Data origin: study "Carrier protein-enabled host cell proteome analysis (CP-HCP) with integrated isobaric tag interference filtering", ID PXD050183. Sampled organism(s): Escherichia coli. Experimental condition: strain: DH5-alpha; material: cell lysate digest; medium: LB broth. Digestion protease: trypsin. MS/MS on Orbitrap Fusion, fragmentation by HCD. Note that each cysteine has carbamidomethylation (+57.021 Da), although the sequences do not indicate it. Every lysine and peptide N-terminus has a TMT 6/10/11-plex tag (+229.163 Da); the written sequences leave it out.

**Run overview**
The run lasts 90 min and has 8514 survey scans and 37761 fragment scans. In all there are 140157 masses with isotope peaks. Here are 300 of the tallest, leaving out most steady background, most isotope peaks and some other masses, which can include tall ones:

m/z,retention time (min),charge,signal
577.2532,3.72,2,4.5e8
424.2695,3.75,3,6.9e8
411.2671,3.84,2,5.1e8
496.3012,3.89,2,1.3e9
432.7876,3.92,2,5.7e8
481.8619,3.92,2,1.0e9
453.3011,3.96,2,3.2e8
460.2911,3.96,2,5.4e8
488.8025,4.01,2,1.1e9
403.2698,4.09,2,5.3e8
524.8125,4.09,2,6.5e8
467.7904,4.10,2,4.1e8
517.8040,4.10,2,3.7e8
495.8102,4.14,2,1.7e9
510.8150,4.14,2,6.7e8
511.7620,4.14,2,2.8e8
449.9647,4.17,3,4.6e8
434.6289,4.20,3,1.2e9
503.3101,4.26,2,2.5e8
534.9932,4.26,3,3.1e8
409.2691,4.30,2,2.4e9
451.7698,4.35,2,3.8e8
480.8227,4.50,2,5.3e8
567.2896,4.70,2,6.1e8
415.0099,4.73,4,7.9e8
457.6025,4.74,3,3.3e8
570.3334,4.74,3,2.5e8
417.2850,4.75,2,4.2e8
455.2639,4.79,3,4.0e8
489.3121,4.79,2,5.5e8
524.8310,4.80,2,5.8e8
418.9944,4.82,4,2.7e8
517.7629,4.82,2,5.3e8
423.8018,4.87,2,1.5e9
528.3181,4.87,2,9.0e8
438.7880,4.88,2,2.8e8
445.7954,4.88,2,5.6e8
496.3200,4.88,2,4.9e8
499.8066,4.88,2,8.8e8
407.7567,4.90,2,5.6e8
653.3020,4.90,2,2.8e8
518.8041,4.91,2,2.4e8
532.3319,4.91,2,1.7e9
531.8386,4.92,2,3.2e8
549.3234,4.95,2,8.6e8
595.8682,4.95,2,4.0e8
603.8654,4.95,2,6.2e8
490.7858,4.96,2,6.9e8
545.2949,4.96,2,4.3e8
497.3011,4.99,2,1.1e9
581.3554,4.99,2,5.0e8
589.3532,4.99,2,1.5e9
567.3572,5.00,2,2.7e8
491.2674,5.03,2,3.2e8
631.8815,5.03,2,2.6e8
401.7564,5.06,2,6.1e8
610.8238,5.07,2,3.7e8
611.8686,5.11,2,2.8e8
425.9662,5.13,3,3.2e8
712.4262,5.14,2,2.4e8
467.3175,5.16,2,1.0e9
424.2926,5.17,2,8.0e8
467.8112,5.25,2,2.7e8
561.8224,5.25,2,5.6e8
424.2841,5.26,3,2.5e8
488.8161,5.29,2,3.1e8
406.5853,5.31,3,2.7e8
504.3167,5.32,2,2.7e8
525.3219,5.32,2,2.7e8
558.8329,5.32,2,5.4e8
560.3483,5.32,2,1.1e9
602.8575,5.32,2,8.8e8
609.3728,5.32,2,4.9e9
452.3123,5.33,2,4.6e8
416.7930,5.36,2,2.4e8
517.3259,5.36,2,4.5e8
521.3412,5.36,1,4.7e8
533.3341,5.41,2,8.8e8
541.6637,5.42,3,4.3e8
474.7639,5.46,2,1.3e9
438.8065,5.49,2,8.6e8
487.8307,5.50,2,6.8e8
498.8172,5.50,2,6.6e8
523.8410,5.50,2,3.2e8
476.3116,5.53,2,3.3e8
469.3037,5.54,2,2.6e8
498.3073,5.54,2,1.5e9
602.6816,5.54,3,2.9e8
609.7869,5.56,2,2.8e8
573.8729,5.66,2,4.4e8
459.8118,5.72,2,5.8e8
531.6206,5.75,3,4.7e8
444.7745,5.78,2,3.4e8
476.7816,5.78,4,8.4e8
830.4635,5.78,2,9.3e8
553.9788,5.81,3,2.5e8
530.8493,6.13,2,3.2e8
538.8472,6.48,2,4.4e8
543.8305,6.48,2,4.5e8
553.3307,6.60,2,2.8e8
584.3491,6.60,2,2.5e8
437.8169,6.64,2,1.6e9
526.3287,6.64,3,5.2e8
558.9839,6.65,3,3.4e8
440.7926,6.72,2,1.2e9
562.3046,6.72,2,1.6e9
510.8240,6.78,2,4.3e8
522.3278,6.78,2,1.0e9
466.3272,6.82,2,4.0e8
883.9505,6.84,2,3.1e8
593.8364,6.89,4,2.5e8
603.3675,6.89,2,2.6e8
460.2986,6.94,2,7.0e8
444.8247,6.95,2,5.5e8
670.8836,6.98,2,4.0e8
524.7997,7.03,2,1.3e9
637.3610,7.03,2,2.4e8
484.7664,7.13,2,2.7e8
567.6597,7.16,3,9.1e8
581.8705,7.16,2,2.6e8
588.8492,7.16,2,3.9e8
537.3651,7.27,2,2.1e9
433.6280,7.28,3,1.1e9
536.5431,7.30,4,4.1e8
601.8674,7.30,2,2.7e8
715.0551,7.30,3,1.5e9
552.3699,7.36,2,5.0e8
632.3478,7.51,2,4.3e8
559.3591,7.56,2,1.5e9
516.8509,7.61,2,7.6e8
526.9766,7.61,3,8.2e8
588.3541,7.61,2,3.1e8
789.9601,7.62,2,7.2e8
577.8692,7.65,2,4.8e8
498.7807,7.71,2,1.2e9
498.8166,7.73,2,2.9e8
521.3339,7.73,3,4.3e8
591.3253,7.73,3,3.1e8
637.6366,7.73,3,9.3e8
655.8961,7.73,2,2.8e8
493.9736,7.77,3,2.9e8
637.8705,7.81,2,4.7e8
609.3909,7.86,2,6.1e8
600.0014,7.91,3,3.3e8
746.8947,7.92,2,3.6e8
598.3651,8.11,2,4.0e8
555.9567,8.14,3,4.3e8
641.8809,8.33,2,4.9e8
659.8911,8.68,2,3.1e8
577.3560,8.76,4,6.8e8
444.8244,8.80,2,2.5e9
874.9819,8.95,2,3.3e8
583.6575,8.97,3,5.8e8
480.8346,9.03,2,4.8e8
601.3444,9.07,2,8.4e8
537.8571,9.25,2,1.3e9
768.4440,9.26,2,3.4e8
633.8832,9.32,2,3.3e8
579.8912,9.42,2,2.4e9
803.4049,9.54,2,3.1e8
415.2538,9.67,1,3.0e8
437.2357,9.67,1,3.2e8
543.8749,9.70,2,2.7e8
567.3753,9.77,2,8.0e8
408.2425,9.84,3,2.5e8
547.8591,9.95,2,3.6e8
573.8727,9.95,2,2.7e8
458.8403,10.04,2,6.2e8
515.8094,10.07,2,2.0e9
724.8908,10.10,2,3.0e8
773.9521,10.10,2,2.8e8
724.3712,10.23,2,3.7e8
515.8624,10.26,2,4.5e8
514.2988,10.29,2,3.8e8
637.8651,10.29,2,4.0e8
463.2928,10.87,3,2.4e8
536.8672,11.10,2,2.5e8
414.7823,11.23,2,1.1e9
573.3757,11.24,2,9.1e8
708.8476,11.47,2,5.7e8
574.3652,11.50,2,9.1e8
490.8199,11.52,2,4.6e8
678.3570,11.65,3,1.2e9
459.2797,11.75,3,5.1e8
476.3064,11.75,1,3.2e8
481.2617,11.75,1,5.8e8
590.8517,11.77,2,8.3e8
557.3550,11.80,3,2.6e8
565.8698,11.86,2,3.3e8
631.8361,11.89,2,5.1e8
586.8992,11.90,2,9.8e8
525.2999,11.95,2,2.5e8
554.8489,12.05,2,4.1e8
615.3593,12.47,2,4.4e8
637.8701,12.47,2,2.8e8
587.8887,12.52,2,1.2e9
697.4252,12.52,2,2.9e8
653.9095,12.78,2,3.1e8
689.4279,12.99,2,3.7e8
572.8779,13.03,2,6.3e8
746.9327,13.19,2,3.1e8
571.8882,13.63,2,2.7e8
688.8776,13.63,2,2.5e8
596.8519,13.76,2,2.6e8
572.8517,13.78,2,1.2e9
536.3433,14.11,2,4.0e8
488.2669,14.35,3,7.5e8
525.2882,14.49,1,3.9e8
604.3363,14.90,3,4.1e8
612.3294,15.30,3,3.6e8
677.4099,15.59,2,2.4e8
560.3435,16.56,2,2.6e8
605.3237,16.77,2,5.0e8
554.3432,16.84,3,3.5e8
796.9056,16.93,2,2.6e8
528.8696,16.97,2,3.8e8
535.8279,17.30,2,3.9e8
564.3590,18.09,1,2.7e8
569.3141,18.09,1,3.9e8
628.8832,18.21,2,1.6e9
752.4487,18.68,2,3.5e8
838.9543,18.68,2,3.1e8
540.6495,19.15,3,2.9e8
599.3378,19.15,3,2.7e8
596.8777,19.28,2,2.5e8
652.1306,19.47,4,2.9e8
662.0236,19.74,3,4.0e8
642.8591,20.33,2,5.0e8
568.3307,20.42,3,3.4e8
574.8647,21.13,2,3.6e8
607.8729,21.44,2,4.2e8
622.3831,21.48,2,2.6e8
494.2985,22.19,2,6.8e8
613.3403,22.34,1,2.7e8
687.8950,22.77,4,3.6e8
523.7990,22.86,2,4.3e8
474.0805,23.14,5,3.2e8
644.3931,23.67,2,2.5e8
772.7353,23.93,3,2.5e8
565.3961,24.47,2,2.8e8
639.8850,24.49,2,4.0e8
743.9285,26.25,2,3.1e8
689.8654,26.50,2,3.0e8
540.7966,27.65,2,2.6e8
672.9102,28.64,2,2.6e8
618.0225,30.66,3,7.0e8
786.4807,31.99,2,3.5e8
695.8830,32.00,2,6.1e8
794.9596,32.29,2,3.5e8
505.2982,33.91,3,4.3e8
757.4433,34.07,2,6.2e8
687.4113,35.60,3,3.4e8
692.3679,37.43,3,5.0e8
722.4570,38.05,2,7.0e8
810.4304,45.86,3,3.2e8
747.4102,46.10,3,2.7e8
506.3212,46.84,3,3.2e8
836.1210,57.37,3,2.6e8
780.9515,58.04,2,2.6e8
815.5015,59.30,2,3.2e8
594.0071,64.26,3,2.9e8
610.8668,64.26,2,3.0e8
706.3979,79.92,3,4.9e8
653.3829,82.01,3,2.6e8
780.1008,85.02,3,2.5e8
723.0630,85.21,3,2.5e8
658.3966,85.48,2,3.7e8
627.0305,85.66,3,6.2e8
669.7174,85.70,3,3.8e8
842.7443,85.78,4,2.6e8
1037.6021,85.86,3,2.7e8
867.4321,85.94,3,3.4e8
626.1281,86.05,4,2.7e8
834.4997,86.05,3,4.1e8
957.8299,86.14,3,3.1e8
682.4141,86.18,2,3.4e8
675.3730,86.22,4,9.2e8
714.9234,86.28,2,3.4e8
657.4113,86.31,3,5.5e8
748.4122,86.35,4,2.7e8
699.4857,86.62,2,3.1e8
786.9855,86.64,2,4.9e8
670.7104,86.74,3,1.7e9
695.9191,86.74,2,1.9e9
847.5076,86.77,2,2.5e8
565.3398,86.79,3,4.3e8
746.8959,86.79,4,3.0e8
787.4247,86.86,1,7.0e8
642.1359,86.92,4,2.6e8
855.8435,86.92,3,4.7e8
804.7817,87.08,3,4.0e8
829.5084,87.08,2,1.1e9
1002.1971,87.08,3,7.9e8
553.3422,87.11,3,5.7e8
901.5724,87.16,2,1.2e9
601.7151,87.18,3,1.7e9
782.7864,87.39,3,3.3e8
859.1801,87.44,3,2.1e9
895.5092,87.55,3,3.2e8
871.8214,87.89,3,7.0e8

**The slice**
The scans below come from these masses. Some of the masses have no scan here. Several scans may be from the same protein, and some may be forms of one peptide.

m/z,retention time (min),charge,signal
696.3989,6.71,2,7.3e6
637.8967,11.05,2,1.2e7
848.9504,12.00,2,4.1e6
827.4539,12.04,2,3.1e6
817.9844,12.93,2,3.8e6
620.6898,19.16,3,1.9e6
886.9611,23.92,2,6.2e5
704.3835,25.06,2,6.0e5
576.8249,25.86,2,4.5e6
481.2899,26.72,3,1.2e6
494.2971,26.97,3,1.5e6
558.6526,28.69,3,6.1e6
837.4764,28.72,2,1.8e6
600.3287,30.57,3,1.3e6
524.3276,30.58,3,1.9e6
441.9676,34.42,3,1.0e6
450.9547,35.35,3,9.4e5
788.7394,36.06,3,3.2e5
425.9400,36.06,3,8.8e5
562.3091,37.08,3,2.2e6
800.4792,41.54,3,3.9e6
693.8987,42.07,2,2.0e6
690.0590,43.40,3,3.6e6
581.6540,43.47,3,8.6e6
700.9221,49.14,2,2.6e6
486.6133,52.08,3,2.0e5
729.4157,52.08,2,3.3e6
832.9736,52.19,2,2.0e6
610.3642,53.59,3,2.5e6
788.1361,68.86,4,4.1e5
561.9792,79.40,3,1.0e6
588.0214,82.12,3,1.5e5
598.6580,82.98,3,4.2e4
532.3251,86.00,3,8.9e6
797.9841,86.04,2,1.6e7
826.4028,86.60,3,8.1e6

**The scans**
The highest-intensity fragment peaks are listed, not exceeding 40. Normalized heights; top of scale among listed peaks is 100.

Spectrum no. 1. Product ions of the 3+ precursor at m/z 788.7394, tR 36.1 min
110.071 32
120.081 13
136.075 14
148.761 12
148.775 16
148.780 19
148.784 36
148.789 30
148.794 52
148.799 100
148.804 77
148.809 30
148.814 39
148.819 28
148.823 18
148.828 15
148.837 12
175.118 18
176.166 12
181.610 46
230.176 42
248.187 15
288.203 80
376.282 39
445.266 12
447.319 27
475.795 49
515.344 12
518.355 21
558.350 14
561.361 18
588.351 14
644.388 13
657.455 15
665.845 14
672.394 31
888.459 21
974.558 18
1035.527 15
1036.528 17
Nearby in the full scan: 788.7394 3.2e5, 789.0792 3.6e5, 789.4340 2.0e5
Plausible peptides:
1) TNLNYQQTHFVMSAPDIR, probability 0.90
Peak identities: imm H at 110.071 | imm F at 120.081 | imm Y at 136.075 | y1 at 175.118 | y2 at 288.203 | a4 at 644.388 | b4 at 672.394 | y8 at 888.459 | y9 at 1035.527 | y9 isotope at 1036.528

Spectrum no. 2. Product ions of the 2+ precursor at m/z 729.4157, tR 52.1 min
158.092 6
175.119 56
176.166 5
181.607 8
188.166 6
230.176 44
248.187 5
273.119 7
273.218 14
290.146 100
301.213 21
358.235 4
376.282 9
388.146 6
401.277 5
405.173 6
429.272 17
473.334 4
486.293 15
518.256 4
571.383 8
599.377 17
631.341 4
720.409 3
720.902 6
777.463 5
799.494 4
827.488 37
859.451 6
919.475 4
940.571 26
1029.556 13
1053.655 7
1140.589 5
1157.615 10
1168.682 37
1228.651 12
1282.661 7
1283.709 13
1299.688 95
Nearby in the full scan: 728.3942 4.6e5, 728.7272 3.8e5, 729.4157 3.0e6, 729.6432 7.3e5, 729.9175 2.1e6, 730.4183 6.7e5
Plausible peptides:
1) AQGIEVLLDDR, probability 0.99
Peak identities: y1-NH3 at 158.092 | y1 at 175.119 | y2-NH3 at 273.119 | y2 at 290.146 | b1 at 301.213 | y3-NH3 at 388.146 | a2 at 401.277 | y3 at 405.173 | b2 at 429.272 | b3 at 486.293 | y4 at 518.256 | b4 at 599.377 | y5 at 631.341 | p-H2O^2 at 720.409 | p-NH3^2 at 720.902 | a6 at 799.494 | b6 at 827.488 | y7 at 859.451 | b7 at 940.571 | y9 at 1029.556 | b8 at 1053.655 | y10-NH3 at 1140.589 | y10 at 1157.615 | b9 at 1168.682 | b10 at 1283.709

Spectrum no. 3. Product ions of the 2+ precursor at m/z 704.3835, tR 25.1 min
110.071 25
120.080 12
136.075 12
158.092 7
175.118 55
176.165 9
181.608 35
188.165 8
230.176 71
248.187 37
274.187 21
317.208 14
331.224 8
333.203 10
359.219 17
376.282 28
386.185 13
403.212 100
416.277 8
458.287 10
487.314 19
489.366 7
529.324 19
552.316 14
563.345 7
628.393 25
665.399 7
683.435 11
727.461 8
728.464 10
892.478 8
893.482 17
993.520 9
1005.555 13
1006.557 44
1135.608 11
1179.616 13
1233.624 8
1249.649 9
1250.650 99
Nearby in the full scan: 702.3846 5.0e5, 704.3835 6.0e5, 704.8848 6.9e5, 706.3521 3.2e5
Plausible peptides:
1) EVAVVYDPMR, probability 0.99
Peak identities: imm Y at 136.075 | y1-NH3 at 158.092 | y1 at 175.118 | a1 at 331.224 | b1 at 359.219 | y3-NH3 at 386.185 | y3 at 403.212 | b2 at 458.287 | b3 at 529.324 | b4 at 628.393 | b5 at 727.461 | b7 at 1005.555

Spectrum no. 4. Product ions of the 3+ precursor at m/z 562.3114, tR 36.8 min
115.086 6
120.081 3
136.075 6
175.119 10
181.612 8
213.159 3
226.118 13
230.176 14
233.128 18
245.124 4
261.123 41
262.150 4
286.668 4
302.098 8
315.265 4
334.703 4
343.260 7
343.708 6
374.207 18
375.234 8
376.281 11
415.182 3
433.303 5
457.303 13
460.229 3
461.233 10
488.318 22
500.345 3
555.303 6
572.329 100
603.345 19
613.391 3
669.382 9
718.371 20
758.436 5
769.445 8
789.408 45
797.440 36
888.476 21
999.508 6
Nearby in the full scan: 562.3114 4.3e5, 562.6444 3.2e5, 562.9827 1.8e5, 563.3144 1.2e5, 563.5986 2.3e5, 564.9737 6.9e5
Plausible peptides:
1) INDPQVADDILSR, probability 0.99
Peak identities: y1 at 175.119 | int(PQ) at 226.118 | y2-NH3 at 245.124 | y2 at 262.150 | int(ADD) at 302.098 | y3 at 375.234 | int(ADDI) at 415.182 | y4 at 488.318 | b3 at 572.329 | y5 at 603.345 | b4 at 669.382 | y6 at 718.371 | y7 at 789.408 | b5 at 797.440 | y8 at 888.476 | y9-NH3 at 999.508

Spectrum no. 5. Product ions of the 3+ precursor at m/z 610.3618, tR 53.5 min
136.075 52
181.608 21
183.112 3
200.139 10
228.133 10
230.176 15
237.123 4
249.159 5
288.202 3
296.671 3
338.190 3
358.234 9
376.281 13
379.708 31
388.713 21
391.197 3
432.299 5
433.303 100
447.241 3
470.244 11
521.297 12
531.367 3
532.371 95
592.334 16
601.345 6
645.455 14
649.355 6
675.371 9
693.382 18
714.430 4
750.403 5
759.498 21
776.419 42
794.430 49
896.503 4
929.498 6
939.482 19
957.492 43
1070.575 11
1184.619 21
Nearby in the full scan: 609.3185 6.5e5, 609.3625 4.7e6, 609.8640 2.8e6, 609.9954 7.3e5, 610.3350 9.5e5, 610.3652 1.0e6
Plausible peptides:
1) QYATTYINIVGK, probability 0.99
Peak identities: imm Y at 136.075 | b1 at 358.234 | y1 at 376.281 | y2 at 433.303 | b2 at 521.297 | y3 at 532.371 | b3 at 592.334 | y4 at 645.455 | b4-H2O at 675.371 | b4 at 693.382 | y5 at 759.498 | b5-H2O at 776.419 | b5 at 794.430 | a6 at 929.498 | b6-H2O at 939.482 | b6 at 957.492 | b7 at 1070.575 | b8 at 1184.619

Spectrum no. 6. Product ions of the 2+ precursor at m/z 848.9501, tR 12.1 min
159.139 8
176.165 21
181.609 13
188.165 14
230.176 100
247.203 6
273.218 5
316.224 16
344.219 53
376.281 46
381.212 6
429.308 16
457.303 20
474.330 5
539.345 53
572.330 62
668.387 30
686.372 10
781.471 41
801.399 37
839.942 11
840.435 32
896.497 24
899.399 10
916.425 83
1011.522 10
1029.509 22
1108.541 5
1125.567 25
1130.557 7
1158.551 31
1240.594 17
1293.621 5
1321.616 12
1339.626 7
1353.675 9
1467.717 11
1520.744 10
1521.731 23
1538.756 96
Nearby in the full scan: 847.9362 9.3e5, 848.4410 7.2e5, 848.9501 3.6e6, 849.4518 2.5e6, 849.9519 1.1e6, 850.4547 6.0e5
Plausible peptides:
1) NLDNDDIEYK, probability 0.99
Peak identities: a1 at 316.224 | b1 at 344.219 | y1 at 376.281 | a2 at 429.308 | b2 at 457.303 | y2 at 539.345 | b3 at 572.330 | y3 at 668.387 | b4 at 686.372 | y4 at 781.471 | b5 at 801.399 | p-H2O^2 at 839.942 | p-NH3^2 at 840.435 | y5 at 896.497 | b6-NH3 at 899.399 | b6 at 916.425 | y6 at 1011.522 | b7 at 1029.509 | y7-NH3 at 1108.541 | y7 at 1125.567 | a8 at 1130.557 | b8 at 1158.551 | y8 at 1240.594 | a9 at 1293.621 | b9 at 1321.616 | y9 at 1353.675

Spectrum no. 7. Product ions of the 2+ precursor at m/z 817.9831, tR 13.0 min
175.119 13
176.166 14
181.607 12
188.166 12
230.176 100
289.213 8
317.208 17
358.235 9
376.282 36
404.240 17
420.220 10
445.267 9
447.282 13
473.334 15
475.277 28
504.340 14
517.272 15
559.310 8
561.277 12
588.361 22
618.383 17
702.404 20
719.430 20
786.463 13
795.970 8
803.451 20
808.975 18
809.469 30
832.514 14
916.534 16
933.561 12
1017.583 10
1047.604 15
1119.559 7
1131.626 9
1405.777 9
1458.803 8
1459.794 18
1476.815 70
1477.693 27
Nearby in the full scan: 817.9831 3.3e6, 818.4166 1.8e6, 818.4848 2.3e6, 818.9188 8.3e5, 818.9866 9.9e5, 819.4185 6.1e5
Plausible peptides:
1) SSALNTLTNQK, probability 0.99
Peak identities: a1 at 289.213 | b1 at 317.208 | y1 at 376.282 | b2 at 404.240 | a3 at 447.282 | b3 at 475.277 | y2 at 504.340 | b4 at 588.361 | y3 at 618.383 | b5 at 702.404 | y4 at 719.430 | b6 at 803.451 | p-H2O^2 at 808.975 | p-NH3^2 at 809.469 | y5 at 832.514 | b7 at 916.534 | y6 at 933.561 | b8 at 1017.583 | y7 at 1047.604 | b9 at 1131.626

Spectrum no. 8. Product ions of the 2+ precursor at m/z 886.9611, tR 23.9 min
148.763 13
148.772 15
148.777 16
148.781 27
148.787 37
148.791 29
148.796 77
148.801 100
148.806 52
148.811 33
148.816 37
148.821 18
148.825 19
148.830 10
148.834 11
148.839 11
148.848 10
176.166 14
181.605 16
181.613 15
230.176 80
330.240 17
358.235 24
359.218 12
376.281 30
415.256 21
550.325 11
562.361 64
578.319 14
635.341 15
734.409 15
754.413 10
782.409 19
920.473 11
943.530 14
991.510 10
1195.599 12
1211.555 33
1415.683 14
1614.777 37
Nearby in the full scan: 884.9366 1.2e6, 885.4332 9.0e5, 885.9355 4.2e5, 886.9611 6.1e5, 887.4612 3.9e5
Plausible peptides:
1) QGYGFAGEGDWK, probability 0.99
Peak identities: a1 at 330.240 | b1 at 358.235 | y1 at 376.281 | b2 at 415.256 | a3 at 550.325 | y2 at 562.361 | b3 at 578.319 | b4 at 635.341 | y4 at 734.409 | a5 at 754.413 | b5 at 782.409 | y6 at 920.473 | y7 at 991.510 | y9 at 1195.599 | b10 at 1211.555 | y11 at 1415.683

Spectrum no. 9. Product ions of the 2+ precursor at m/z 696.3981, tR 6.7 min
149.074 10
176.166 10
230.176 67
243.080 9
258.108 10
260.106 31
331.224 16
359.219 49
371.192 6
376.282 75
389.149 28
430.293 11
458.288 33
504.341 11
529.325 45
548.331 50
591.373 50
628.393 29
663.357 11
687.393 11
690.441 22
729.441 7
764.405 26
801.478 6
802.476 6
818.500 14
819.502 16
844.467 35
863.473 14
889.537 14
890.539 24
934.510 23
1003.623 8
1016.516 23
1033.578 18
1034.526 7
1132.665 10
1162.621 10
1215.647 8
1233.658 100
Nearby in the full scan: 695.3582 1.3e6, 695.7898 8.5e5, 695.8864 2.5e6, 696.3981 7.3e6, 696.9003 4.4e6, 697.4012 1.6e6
Plausible peptides:
1) EVAVTDGDK, probability 0.99
Peak identities: a1 at 331.224 | b1 at 359.219 | y1 at 376.282 | a2 at 430.293 | b2 at 458.288 | b3 at 529.325 | y3 at 548.331 | b4 at 628.393 | y4 at 663.357 | p-H2O^2 at 687.393 | b5 at 729.441 | y5 at 764.405 | b6 at 844.467 | y6 at 863.473 | y7 at 934.510 | b8 at 1016.516 | y8 at 1033.578

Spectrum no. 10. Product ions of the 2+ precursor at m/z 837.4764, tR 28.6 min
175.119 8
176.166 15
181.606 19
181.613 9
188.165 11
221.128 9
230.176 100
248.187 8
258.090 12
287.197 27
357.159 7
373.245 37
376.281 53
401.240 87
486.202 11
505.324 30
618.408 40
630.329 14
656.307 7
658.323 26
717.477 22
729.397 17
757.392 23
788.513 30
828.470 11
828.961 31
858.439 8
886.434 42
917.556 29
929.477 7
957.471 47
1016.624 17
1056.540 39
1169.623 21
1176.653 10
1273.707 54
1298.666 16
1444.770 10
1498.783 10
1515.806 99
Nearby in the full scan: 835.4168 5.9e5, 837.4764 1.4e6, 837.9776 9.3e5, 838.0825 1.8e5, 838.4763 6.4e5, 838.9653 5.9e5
Plausible peptides:
1) GNPCVEAVLEK, probability 0.99
Peak identities: int(PC) at 258.090 | b1 at 287.197 | int(PCV) at 357.159 | a2 at 373.245 | y1 at 376.281 | b2 at 401.240 | int(PCVE) at 486.202 | y2 at 505.324 | y3 at 618.408 | a4 at 630.329 | int(PCVEAV) at 656.307 | b4 at 658.323 | y4 at 717.477 | a5 at 729.397 | b5 at 757.392 | y5 at 788.513 | p-H2O^2 at 828.470 | p-NH3^2 at 828.961 | a6 at 858.439 | b6 at 886.434 | y6 at 917.556 | a7 at 929.477 | b7 at 957.471 | y7 at 1016.624 | b8 at 1056.540 | b9 at 1169.623 | y8 at 1176.653 | y9 at 1273.707 | b10 at 1298.666

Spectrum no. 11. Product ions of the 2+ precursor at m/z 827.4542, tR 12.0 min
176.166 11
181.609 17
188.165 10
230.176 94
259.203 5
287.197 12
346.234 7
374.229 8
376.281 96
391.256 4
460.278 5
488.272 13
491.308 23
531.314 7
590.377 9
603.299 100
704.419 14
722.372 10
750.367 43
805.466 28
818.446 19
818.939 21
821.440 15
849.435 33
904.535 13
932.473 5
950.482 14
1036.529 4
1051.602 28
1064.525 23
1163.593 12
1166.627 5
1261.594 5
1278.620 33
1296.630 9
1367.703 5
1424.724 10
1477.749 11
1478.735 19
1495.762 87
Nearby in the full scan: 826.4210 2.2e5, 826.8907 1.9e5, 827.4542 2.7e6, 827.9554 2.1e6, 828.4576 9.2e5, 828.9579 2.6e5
Plausible peptides:
1) GSNDFVTNVDK, probability 0.99
Peak identities: a1 at 259.203 | b1 at 287.197 | a2 at 346.234 | b2 at 374.229 | y1 at 376.281 | a3 at 460.278 | b3 at 488.272 | y2 at 491.308 | y3 at 590.377 | b4 at 603.299 | y4 at 704.419 | a5 at 722.372 | b5 at 750.367 | y5 at 805.466 | p-H2O^2 at 818.446 | p-NH3^2 at 818.939 | a6 at 821.440 | b6 at 849.435 | y6 at 904.535 | b7-H2O at 932.473 | b7 at 950.482 | a8 at 1036.529 | y7 at 1051.602 | b8 at 1064.525 | b9 at 1163.593 | y8 at 1166.627 | b10-NH3 at 1261.594 | b10 at 1278.620 | y10 at 1367.703

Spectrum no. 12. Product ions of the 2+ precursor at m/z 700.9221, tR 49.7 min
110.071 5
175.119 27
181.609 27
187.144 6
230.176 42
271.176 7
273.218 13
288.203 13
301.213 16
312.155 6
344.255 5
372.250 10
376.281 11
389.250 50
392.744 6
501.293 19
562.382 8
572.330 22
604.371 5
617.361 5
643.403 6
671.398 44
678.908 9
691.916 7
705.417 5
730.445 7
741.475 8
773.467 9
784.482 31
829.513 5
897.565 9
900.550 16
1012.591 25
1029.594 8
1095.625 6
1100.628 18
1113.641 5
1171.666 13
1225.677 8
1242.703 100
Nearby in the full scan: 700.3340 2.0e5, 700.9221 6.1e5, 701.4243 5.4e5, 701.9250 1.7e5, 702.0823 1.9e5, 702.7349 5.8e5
Plausible peptides:
1) AAEAVIIDTIR, probability 0.99
Peak identities: y1 at 175.119 | y2-NH3 at 271.176 | y2 at 288.203 | b1 at 301.213 | a2 at 344.255 | b2 at 372.250 | y3 at 389.250 | b3 at 501.293 | b4 at 572.330 | y5 at 617.361 | a5 at 643.403 | b5 at 671.398 | p-H2O^2 at 691.916 | y6 at 730.445 | b6 at 784.482 | y7 at 829.513 | b7 at 897.565 | y8 at 900.550 | b8 at 1012.591 | y9 at 1029.594 | b9-H2O at 1095.625 | y10 at 1100.628 | b9 at 1113.641

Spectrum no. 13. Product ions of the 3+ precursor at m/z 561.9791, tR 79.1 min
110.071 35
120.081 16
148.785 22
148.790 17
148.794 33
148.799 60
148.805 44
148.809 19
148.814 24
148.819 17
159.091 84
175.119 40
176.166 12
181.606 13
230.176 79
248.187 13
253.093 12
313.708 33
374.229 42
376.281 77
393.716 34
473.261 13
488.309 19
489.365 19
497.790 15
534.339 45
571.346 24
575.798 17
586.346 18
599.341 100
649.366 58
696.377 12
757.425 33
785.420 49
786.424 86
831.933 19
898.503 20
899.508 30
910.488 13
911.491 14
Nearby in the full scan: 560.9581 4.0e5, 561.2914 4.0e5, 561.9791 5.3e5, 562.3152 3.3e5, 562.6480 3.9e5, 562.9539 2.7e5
Plausible peptides:
1) SGPQWLHDFVLR, probability 0.99
Peak identities: imm H at 110.071 | imm F at 120.081 | imm W at 159.091 | y1 at 175.119 | int(HD) at 253.093 | y6^2 at 393.716 | y4 at 534.339 | b8^2 at 575.798 | y5 at 649.366 | b5 at 785.420 | y6 at 786.424 | b6 at 898.503 | y7 at 899.508

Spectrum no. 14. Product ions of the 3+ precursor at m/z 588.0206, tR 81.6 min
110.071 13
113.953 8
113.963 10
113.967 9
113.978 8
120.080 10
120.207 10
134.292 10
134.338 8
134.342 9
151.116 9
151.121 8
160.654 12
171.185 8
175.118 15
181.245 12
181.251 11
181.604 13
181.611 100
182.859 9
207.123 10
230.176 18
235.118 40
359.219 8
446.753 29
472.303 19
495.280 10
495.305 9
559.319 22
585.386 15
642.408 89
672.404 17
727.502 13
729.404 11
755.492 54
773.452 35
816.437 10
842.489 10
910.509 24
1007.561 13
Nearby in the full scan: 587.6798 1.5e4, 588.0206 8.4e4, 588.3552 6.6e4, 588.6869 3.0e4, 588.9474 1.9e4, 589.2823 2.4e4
Plausible peptides:
1) ELIGIPHTIVLGDR, probability 0.99
Peak identities: imm H at 110.071 | y1 at 175.118 | int(PH-CO) at 207.123 | int(PH) at 235.118 | b1 at 359.219 | y8-H2O^2 at 446.753 | b2 at 472.303 | y9-H2O^2 at 495.280 | b7^2 at 495.305 | y5 at 559.319 | b3 at 585.386 | b4 at 642.408 | y6 at 672.404 | b5 at 755.492 | y7 at 773.452 | y8 at 910.509 | y9 at 1007.561

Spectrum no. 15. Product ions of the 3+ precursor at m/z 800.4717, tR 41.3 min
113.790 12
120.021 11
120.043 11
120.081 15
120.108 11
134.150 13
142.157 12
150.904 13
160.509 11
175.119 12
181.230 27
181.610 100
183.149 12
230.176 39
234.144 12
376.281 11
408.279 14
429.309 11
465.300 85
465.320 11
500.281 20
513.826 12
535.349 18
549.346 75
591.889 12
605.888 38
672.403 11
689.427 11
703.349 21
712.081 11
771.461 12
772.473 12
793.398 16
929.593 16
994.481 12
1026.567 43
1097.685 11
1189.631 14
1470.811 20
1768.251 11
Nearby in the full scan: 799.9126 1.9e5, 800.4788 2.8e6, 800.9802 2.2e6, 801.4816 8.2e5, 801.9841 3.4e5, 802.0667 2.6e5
Plausible peptides:
1) KQVDPAIYPLIGTQGQGR, probability 0.90
Peak identities: y1 at 175.119 | b4^2 at 465.300 | b5^2 at 513.826 | b6^2 at 549.346 | b7^2 at 605.888 | y7 at 703.349 | b4 at 929.593 | y10 at 1026.567 | b6 at 1097.685 | y11 at 1189.631 | y14 at 1470.811

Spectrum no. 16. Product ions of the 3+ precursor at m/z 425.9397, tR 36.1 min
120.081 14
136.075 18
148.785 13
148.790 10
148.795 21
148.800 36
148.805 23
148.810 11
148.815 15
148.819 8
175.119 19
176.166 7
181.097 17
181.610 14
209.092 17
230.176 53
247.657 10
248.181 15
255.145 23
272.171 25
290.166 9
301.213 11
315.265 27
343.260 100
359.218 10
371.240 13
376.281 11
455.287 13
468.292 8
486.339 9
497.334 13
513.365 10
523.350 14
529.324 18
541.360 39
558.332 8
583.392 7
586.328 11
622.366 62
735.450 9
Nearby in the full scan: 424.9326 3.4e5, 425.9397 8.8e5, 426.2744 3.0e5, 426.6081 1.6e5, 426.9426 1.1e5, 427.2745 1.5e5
Plausible peptides:
1) IPTIAT[-18.0106]PVPR, probability 0.85
Peak identities: y1 at 175.119 | int(T[-18.0106]P) at 181.097 | y2-NH3 at 255.145 | y2 at 272.171 | y3 at 371.240 | y4 at 468.292 | y6 at 622.366 | y7 at 735.450

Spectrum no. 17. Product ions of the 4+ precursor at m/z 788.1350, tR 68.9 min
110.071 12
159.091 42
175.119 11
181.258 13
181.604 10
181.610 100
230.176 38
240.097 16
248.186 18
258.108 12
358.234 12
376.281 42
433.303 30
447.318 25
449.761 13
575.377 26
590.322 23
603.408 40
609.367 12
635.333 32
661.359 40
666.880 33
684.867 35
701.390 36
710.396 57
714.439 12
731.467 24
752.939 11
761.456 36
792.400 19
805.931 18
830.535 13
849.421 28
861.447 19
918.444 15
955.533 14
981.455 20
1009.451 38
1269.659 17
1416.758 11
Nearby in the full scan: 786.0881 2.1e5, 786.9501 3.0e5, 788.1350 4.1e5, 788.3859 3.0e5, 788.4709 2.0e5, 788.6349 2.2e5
Plausible peptides:
1) QTMAMGCWSEQELVGEQGHWQAK, probability 0.99
Peak identities: imm H at 110.071 | imm W at 159.091 | int(EQ-H2O) at 240.097 | int(EQ) at 258.108 | b1 at 358.234 | y1 at 376.281 | y2 at 447.318 | y5^2 at 449.761 | y3 at 575.377 | b3 at 590.322 | y9^2 at 635.333 | b4 at 661.359 | y10^2 at 684.867 | y4 at 761.456 | b5 at 792.400 | y12^2 at 805.931 | b6 at 849.421 | y13-NH3^2 at 861.447 | y6 at 955.533 | a7 at 981.455 | b7 at 1009.451 | y9 at 1269.659

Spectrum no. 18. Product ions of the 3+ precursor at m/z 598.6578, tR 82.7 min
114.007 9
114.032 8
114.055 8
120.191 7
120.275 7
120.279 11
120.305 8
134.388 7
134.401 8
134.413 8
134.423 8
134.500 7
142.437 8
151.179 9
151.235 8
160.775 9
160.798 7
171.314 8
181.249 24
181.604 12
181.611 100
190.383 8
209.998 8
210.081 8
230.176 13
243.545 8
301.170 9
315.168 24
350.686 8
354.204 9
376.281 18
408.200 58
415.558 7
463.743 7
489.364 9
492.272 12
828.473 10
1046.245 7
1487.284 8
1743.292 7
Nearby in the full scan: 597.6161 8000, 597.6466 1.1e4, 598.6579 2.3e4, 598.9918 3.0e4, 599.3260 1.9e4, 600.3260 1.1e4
Plausible peptides:
1) FDHADIFDDLK, probability 0.99
Peak identities: b3^2 at 315.168 | b4^2 at 350.686 | y1 at 376.281 | b5^2 at 408.200 | y2 at 489.364 | b2 at 492.272

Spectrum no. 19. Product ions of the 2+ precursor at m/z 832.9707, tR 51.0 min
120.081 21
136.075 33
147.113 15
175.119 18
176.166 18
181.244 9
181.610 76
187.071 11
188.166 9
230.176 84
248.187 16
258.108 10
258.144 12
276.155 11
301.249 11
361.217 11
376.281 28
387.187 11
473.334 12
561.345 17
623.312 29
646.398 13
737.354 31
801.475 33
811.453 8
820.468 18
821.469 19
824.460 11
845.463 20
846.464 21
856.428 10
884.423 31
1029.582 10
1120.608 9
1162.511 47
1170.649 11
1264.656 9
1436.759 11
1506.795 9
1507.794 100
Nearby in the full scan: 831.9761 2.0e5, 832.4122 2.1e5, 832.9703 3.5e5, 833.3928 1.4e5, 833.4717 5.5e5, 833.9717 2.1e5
Plausible peptides:
1) TGSAALDLAYVAAGR, probability 0.60
Peak identities: imm Y at 136.075 | y1 at 175.119 | y8 at 820.468 | p-NH3^2 at 824.460 | b7 at 845.463 | b7 isotope at 846.464 | b9 at 1029.582

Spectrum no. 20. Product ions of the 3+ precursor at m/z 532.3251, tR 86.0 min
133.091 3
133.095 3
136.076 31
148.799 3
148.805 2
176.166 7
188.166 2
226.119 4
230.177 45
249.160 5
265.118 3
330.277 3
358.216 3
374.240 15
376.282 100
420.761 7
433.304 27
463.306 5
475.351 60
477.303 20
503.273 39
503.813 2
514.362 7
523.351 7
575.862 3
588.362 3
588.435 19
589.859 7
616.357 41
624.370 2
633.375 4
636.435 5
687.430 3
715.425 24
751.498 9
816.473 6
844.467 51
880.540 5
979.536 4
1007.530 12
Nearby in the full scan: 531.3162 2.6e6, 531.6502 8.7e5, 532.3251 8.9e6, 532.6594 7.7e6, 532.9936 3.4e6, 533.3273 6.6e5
Plausible peptides:
1) TGDIVEYLVK, probability 0.99
Peak identities: imm Y at 136.076 | y1 at 376.282 | y2 at 475.351 | b3 at 503.273 | a4 at 588.362 | y3 at 588.435 | b4 at 616.357 | y9-NH3^2 at 624.370 | a5 at 687.430 | b5 at 715.425 | y4 at 751.498 | a6 at 816.473 | b6 at 844.467 | y5 at 880.540 | a7 at 979.536 | b7 at 1007.530

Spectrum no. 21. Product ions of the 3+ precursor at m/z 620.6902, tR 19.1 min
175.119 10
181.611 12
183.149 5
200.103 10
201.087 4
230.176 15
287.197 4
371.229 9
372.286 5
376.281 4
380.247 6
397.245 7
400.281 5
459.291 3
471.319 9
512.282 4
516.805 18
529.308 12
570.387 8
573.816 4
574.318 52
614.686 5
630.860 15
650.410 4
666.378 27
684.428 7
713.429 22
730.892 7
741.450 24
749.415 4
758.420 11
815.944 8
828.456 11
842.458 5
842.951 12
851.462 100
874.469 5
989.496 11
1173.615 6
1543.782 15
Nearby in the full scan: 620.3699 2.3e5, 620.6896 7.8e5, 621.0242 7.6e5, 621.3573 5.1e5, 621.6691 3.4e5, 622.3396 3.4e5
Plausible peptides:
1) GICKDDLAPSLGR, probability 0.99
Peak identities: y1 at 175.119 | b1 at 287.197 | a2 at 372.286 | b2 at 400.281 | b4^2 at 459.291 | y5-NH3 at 512.282 | b5^2 at 516.805 | y5 at 529.308 | b6^2 at 574.318 | p-H2O^3 at 614.686 | b7^2 at 630.860 | b8^2 at 666.378 | y7 at 713.429 | y11^2 at 730.892 | b10-H2O^2 at 749.415 | b10^2 at 758.420 | y8 at 828.456

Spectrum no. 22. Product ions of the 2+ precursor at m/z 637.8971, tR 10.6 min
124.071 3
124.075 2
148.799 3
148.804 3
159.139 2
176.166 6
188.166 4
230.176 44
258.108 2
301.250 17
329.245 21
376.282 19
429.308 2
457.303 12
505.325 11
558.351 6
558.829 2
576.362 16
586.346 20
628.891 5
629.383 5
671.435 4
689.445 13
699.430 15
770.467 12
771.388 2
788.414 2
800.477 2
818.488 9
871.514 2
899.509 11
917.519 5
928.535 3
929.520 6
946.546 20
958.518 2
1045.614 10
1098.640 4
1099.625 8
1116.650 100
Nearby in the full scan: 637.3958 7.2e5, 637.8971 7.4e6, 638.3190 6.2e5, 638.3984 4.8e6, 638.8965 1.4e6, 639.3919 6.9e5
Plausible peptides:
1) VQELAEK, probability 0.95
Peak identities: int(QE) at 258.108 | a1 at 301.250 | b1 at 329.245 | y1 at 376.282 | a2 at 429.308 | b2 at 457.303 | y2 at 505.325 | a3 at 558.351 | y3 at 576.362 | b3 at 586.346 | p-H2O^2 at 628.891 | p-NH3^2 at 629.383 | y4-H2O at 671.435 | y4 at 689.445 | b4 at 699.430 | b5 at 770.467 | y5-H2O at 800.477 | y5 at 818.488 | a6 at 871.514 | b6 at 899.509 | y6-H2O at 928.535 | y6-NH3 at 929.520 | y6 at 946.546

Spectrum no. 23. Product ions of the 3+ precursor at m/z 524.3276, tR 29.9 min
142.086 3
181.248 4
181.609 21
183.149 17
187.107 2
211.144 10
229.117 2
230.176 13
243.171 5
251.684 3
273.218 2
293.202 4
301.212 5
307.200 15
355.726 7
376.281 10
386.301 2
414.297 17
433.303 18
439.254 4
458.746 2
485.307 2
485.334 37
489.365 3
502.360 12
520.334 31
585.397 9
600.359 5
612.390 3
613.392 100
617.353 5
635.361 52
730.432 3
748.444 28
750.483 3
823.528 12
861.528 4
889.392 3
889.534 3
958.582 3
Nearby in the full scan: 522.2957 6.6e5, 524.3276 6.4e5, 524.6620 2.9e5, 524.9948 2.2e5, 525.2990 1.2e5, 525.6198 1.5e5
Plausible peptides:
1) ALAQPLIDSGK, probability 0.99
Peak identities: a1 at 273.218 | b1 at 301.212 | y1 at 376.281 | a2 at 386.301 | b2 at 414.297 | y2 at 433.303 | b3 at 485.334 | y3 at 520.334 | a4 at 585.397 | b4 at 613.392 | y4-H2O at 617.353 | y4 at 635.361 | y5-H2O at 730.432 | y5 at 748.444 | b6 at 823.528 | y6 at 861.528 | y7 at 958.582

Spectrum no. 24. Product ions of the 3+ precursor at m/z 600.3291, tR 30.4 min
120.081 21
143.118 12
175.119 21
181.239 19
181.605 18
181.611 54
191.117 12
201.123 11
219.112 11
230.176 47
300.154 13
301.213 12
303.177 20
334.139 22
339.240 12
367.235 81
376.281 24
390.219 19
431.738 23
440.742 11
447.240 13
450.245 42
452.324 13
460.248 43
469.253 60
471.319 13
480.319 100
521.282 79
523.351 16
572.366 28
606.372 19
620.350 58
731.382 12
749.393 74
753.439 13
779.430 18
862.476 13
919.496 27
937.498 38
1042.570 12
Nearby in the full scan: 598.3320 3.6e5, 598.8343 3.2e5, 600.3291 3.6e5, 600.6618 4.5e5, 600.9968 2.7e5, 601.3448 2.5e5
Plausible peptides:
1) HLPSDTGIEVAFAGR, probability 0.99
Peak identities: imm F at 120.081 | y1 at 175.119 | int(AF-CO) at 191.117 | int(AF) at 219.112 | int(GIE) at 300.154 | y3 at 303.177 | a1 at 339.240 | b1 at 367.235 | b5^2 at 390.219 | y8^2 at 431.738 | b6^2 at 440.742 | y4 at 450.245 | a2 at 452.324 | y9^2 at 460.248 | b7^2 at 469.253 | b2 at 480.319 | y5 at 521.282 | y6 at 620.350 | y7-H2O at 731.382 | y7 at 749.393 | b5 at 779.430 | y8 at 862.476 | y9 at 919.496 | b7 at 937.498

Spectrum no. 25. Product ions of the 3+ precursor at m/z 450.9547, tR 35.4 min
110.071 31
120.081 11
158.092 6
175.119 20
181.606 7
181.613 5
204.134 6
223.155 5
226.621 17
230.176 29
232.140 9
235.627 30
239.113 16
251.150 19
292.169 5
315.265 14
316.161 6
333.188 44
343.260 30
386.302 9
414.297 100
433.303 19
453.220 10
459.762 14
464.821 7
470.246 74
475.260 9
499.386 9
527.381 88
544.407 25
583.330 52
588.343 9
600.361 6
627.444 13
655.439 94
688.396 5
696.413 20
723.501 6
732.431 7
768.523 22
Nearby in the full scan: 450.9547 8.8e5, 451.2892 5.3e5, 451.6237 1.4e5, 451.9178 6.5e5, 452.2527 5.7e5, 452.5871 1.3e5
Plausible peptides:
1) IALQILHTGR, probability 0.99
Peak identities: imm H at 110.071 | y1-NH3 at 158.092 | y1 at 175.119 | int(LH-CO) at 223.155 | y4-H2O^2 at 226.621 | y2 at 232.140 | y4^2 at 235.627 | int(HT) at 239.113 | int(LH) at 251.150 | y5^2 at 292.169 | y3-NH3 at 316.161 | y3 at 333.188 | y4-NH3 at 453.220 | y4 at 470.246 | y5 at 583.330 | b4 at 655.439 | y6 at 696.413 | b5 at 768.523

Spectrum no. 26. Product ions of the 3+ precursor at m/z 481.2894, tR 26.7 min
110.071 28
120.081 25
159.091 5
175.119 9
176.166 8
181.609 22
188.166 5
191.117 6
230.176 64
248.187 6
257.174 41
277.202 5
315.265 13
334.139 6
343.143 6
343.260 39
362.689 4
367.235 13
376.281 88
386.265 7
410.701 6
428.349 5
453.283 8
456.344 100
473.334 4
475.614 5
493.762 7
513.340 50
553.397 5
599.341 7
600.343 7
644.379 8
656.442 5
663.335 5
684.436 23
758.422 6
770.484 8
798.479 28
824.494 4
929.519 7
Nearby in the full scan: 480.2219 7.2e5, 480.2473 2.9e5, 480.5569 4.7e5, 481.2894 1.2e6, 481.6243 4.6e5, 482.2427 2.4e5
Plausible peptides:
1) ILPMNMHK, probability 0.99
Peak identities: imm H at 110.071 | y2^2 at 257.174 | a1 at 315.265 | b1 at 343.260 | y1 at 376.281 | a2 at 428.349 | b2 at 456.344 | p-NH3^3 at 475.614 | y6^2 at 493.762 | y2 at 513.340 | b3 at 553.397 | y3 at 644.379 | a4 at 656.442 | b4 at 684.436 | y4 at 758.422 | a5 at 770.484 | b5 at 798.479 | b6 at 929.519

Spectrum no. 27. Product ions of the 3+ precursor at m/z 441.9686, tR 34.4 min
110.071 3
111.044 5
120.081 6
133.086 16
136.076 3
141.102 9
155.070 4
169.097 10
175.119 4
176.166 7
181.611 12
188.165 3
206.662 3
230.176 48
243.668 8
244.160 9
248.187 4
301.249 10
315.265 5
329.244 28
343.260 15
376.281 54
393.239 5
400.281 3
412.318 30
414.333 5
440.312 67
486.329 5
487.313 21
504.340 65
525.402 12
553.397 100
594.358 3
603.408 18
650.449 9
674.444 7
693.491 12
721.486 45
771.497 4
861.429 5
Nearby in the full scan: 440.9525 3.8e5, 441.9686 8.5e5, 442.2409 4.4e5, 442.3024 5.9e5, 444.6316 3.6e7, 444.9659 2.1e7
Plausible peptides:
1) PILPAVQK, probability 0.99
Peak identities: int(PA-CO) at 141.102 | int(PA) at 169.097 | y2-NH3^2 at 244.160 | y1 at 376.281 | a2 at 412.318 | b2 at 440.312 | y2-H2O at 486.329 | y2-NH3 at 487.313 | y2 at 504.340 | a3 at 525.402 | b3 at 553.397 | y3 at 603.408 | b4 at 650.449 | y4 at 674.444 | a5 at 693.491 | b5 at 721.486 | y5 at 771.497

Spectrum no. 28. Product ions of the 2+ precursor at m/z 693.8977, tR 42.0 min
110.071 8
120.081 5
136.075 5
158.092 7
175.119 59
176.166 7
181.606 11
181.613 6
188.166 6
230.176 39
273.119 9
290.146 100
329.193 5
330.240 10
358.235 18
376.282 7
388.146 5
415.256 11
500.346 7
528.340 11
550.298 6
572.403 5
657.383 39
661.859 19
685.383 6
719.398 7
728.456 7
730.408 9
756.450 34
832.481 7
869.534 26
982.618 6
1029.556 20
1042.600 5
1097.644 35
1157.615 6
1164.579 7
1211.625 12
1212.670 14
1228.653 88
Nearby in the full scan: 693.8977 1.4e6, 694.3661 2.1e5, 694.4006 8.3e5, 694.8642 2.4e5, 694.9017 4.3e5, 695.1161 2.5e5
Compared with scan 2, the neutral mass is about 71.04 Da lighter. Recurring here: scan 2's y1, y2 and y9. Shifted by that mass: that scan's b2 to 358.235 (b1 here), b3 to 415.256 (b2 here), b4 to 528.340 (b3 here), b6 to 756.450 (b5 here), b7 to 869.534 (b6 here).
Plausible peptides:
1) QGIEVLLDDR, probability 0.99
Peak identities: y1-NH3 at 158.092 | y1 at 175.119 | y2-NH3 at 273.119 | y2 at 290.146 | a1 at 330.240 | b1 at 358.235 | y3-NH3 at 388.146 | b2 at 415.256 | a3 at 500.346 | b3 at 528.340 | b4 at 657.383 | p-NH3^2 at 685.383 | a5 at 728.456 | y6 at 730.408 | b5 at 756.450 | b6 at 869.534 | b7 at 982.618 | y9 at 1029.556 | b8 at 1097.644 | b9 at 1212.670

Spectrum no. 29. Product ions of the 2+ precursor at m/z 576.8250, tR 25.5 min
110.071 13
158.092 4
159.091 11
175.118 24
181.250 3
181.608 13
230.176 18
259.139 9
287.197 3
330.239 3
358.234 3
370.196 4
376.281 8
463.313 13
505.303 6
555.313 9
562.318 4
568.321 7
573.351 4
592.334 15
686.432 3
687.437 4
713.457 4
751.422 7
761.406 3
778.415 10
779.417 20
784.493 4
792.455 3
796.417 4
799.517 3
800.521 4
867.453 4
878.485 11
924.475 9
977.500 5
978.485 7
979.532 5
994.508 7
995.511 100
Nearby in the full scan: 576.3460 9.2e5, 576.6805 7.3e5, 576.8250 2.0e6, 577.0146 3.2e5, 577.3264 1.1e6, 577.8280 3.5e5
Plausible peptides:
1) GAFSWVTR, probability 0.99
Peak identities: y1-NH3 at 158.092 | imm W at 159.091 | y1 at 175.118 | y2-NH3 at 259.139 | b1 at 287.197 | a2 at 330.239 | b2 at 358.234 | b3 at 505.303 | p-NH3^2 at 568.321 | b4 at 592.334 | b5 at 778.415

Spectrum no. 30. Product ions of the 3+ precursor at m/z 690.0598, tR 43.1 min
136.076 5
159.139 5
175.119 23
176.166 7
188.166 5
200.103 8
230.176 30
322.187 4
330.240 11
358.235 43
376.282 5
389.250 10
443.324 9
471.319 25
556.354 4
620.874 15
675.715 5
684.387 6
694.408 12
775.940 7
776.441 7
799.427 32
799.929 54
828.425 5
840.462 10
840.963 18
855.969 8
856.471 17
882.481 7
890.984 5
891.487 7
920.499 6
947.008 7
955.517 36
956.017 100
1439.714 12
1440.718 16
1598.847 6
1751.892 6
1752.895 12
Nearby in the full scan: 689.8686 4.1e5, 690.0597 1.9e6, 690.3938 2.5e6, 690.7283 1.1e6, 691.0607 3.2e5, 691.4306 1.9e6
Plausible peptides:
1) QIPGKEEFYETLR, probability 0.99
Peak identities: imm Y at 136.076 | y1 at 175.119 | a1 at 330.240 | b1 at 358.235 | y3 at 389.250 | a2 at 443.324 | b2 at 471.319 | b6^2 at 556.354 | b7^2 at 620.874 | p-NH3^3 at 684.387 | b8^2 at 694.408 | b9^2 at 775.940 | b9^2 isotope at 776.441 | y11^2 at 799.427 | y11^2 isotope at 799.929 | y6 at 828.425 | b10^2 at 840.462 | b10^2 isotope at 840.963 | y12^2 at 855.969 | y12^2 isotope at 856.471 | b11-NH3^2 at 882.481 | b11^2 at 890.984 | b11^2 isotope at 891.487

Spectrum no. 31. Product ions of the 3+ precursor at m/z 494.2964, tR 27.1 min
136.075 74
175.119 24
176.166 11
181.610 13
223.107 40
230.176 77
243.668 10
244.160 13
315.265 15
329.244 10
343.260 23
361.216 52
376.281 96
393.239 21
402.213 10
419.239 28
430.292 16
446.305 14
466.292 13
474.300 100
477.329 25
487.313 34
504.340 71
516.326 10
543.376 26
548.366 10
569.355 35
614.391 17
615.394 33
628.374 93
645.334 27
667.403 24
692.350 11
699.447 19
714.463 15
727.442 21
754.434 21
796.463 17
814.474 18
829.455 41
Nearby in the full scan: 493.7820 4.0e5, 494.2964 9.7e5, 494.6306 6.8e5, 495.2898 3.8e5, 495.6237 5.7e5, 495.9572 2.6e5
Plausible peptides:
1) MIPGVSYQK, probability 0.99
Peak identities: imm Y at 136.075 | y2-NH3^2 at 244.160 | b1 at 361.216 | y1 at 376.281 | a2 at 446.305 | b2 at 474.300 | y2-NH3 at 487.313 | y2 at 504.340 | b4 at 628.374 | y3 at 667.403 | a5 at 699.447 | b5 at 727.442 | y4 at 754.434 | b6-H2O at 796.463 | b6 at 814.474

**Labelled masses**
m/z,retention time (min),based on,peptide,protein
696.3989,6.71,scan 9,EVAVTDGDK,araA
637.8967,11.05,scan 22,VQELAEK,proS
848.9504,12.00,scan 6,NLDNDDIEYK,proS
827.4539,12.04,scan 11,GSNDFVTNVDK,suhB
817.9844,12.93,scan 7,SSALNTLTNQK,engB
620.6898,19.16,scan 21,GICKDDLAPSLGR,mpl
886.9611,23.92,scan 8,QGYGFAGEGDWK,araA
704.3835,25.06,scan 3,EVAVVYDPMR,suhB
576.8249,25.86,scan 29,GAFSWVTR,fadH
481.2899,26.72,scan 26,ILPMNMHK,proS
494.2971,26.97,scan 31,MIPGVSYQK,fadH
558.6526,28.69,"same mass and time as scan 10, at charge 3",GNPCVEAVLEK,mpl
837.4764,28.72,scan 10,GNPCVEAVLEK,mpl
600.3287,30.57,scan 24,HLPSDTGIEVAFAGR,engB
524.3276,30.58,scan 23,ALAQPLIDSGK,fadH
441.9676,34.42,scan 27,PILPAVQK,fadH
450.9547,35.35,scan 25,IALQILHTGR,fadH
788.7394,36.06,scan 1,TNLNYQQTHFVMSAPDIR,engB
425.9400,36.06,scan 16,IPTIAT[-18.0106]PVPR,fadH
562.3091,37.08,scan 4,INDPQVADDILSR,fadH
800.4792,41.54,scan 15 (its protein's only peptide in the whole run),KQVDPAIYPLIGTQGQGR,fadJ (rests on one peptide)
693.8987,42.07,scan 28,QGIEVLLDDR,proS
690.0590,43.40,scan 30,QIPGKEEFYETLR,fadH
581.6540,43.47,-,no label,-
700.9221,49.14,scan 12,AAEAVIIDTIR,suhB
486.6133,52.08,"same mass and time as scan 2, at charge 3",AQGIEVLLDDR,proS
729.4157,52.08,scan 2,AQGIEVLLDDR,proS
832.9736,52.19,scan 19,TGSAALDLAYVAAGR (uncertain),"suhB, if the peptide is right"
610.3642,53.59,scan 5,QYATTYINIVGK,suhB
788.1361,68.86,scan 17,QTMAMGCWSEQELVGEQGHWQAK,mpl
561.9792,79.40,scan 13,SGPQWLHDFVLR,mpl
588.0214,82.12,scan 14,ELIGIPHTIVLGDR,proS
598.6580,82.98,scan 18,FDHADIFDDLK,mpl
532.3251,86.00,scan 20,TGDIVEYLVK,proS
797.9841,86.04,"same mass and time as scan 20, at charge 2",TGDIVEYLVK,proS
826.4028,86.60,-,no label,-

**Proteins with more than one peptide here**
- Scans 1, 7 and 24: 3 peptides of Probable GTP-binding protein EngB (engB, Q8X8H0). These scans cover residues 2-34 and 40-50 of its 210 residues.
- Scans 2, 6, 14, 20, 22, 26 and 28: 7 peptides of Proline--tRNA ligase (proS, P16659). These scans cover residues 478-485, 489-495, 502-512, 524-547 and 559-568 of its 572 residues.
- Scans 3, 5, 11 and 12: 4 peptides of Nus factor SuhB (suhB, P0ADG6). These scans cover residues 35-56, 112-121 and 163-174 of its 267 residues. Scan 19 may belong here too.
- Scans 4, 16, 23, 25, 27, 29, 30 and 31: 8 peptides of 2,4-dienoyl-CoA reductase [(2E)-enoyl-CoA-producing] (fadH, P42593). These scans cover residues 98-107, 257-274, 290-302, 367-374, 418-430, 591-599 and 632-642 of its 672 residues.
- Scans 8 and 9: 2 peptides of L-arabinose isomerase (araA, P58538). These scans cover residues 187-195 and 299-310 of its 500 residues.
- Scans 10, 13, 17, 18 and 21: 5 peptides of UDP-N-acetylmuramate--L-alanyl-gamma-D-glutamyl-meso-2,6-diaminoheptandioate ligase (mpl, P37773). These scans cover residues 74-84, 90-101, 188-198, 228-250 and 368-380 of its 457 residues.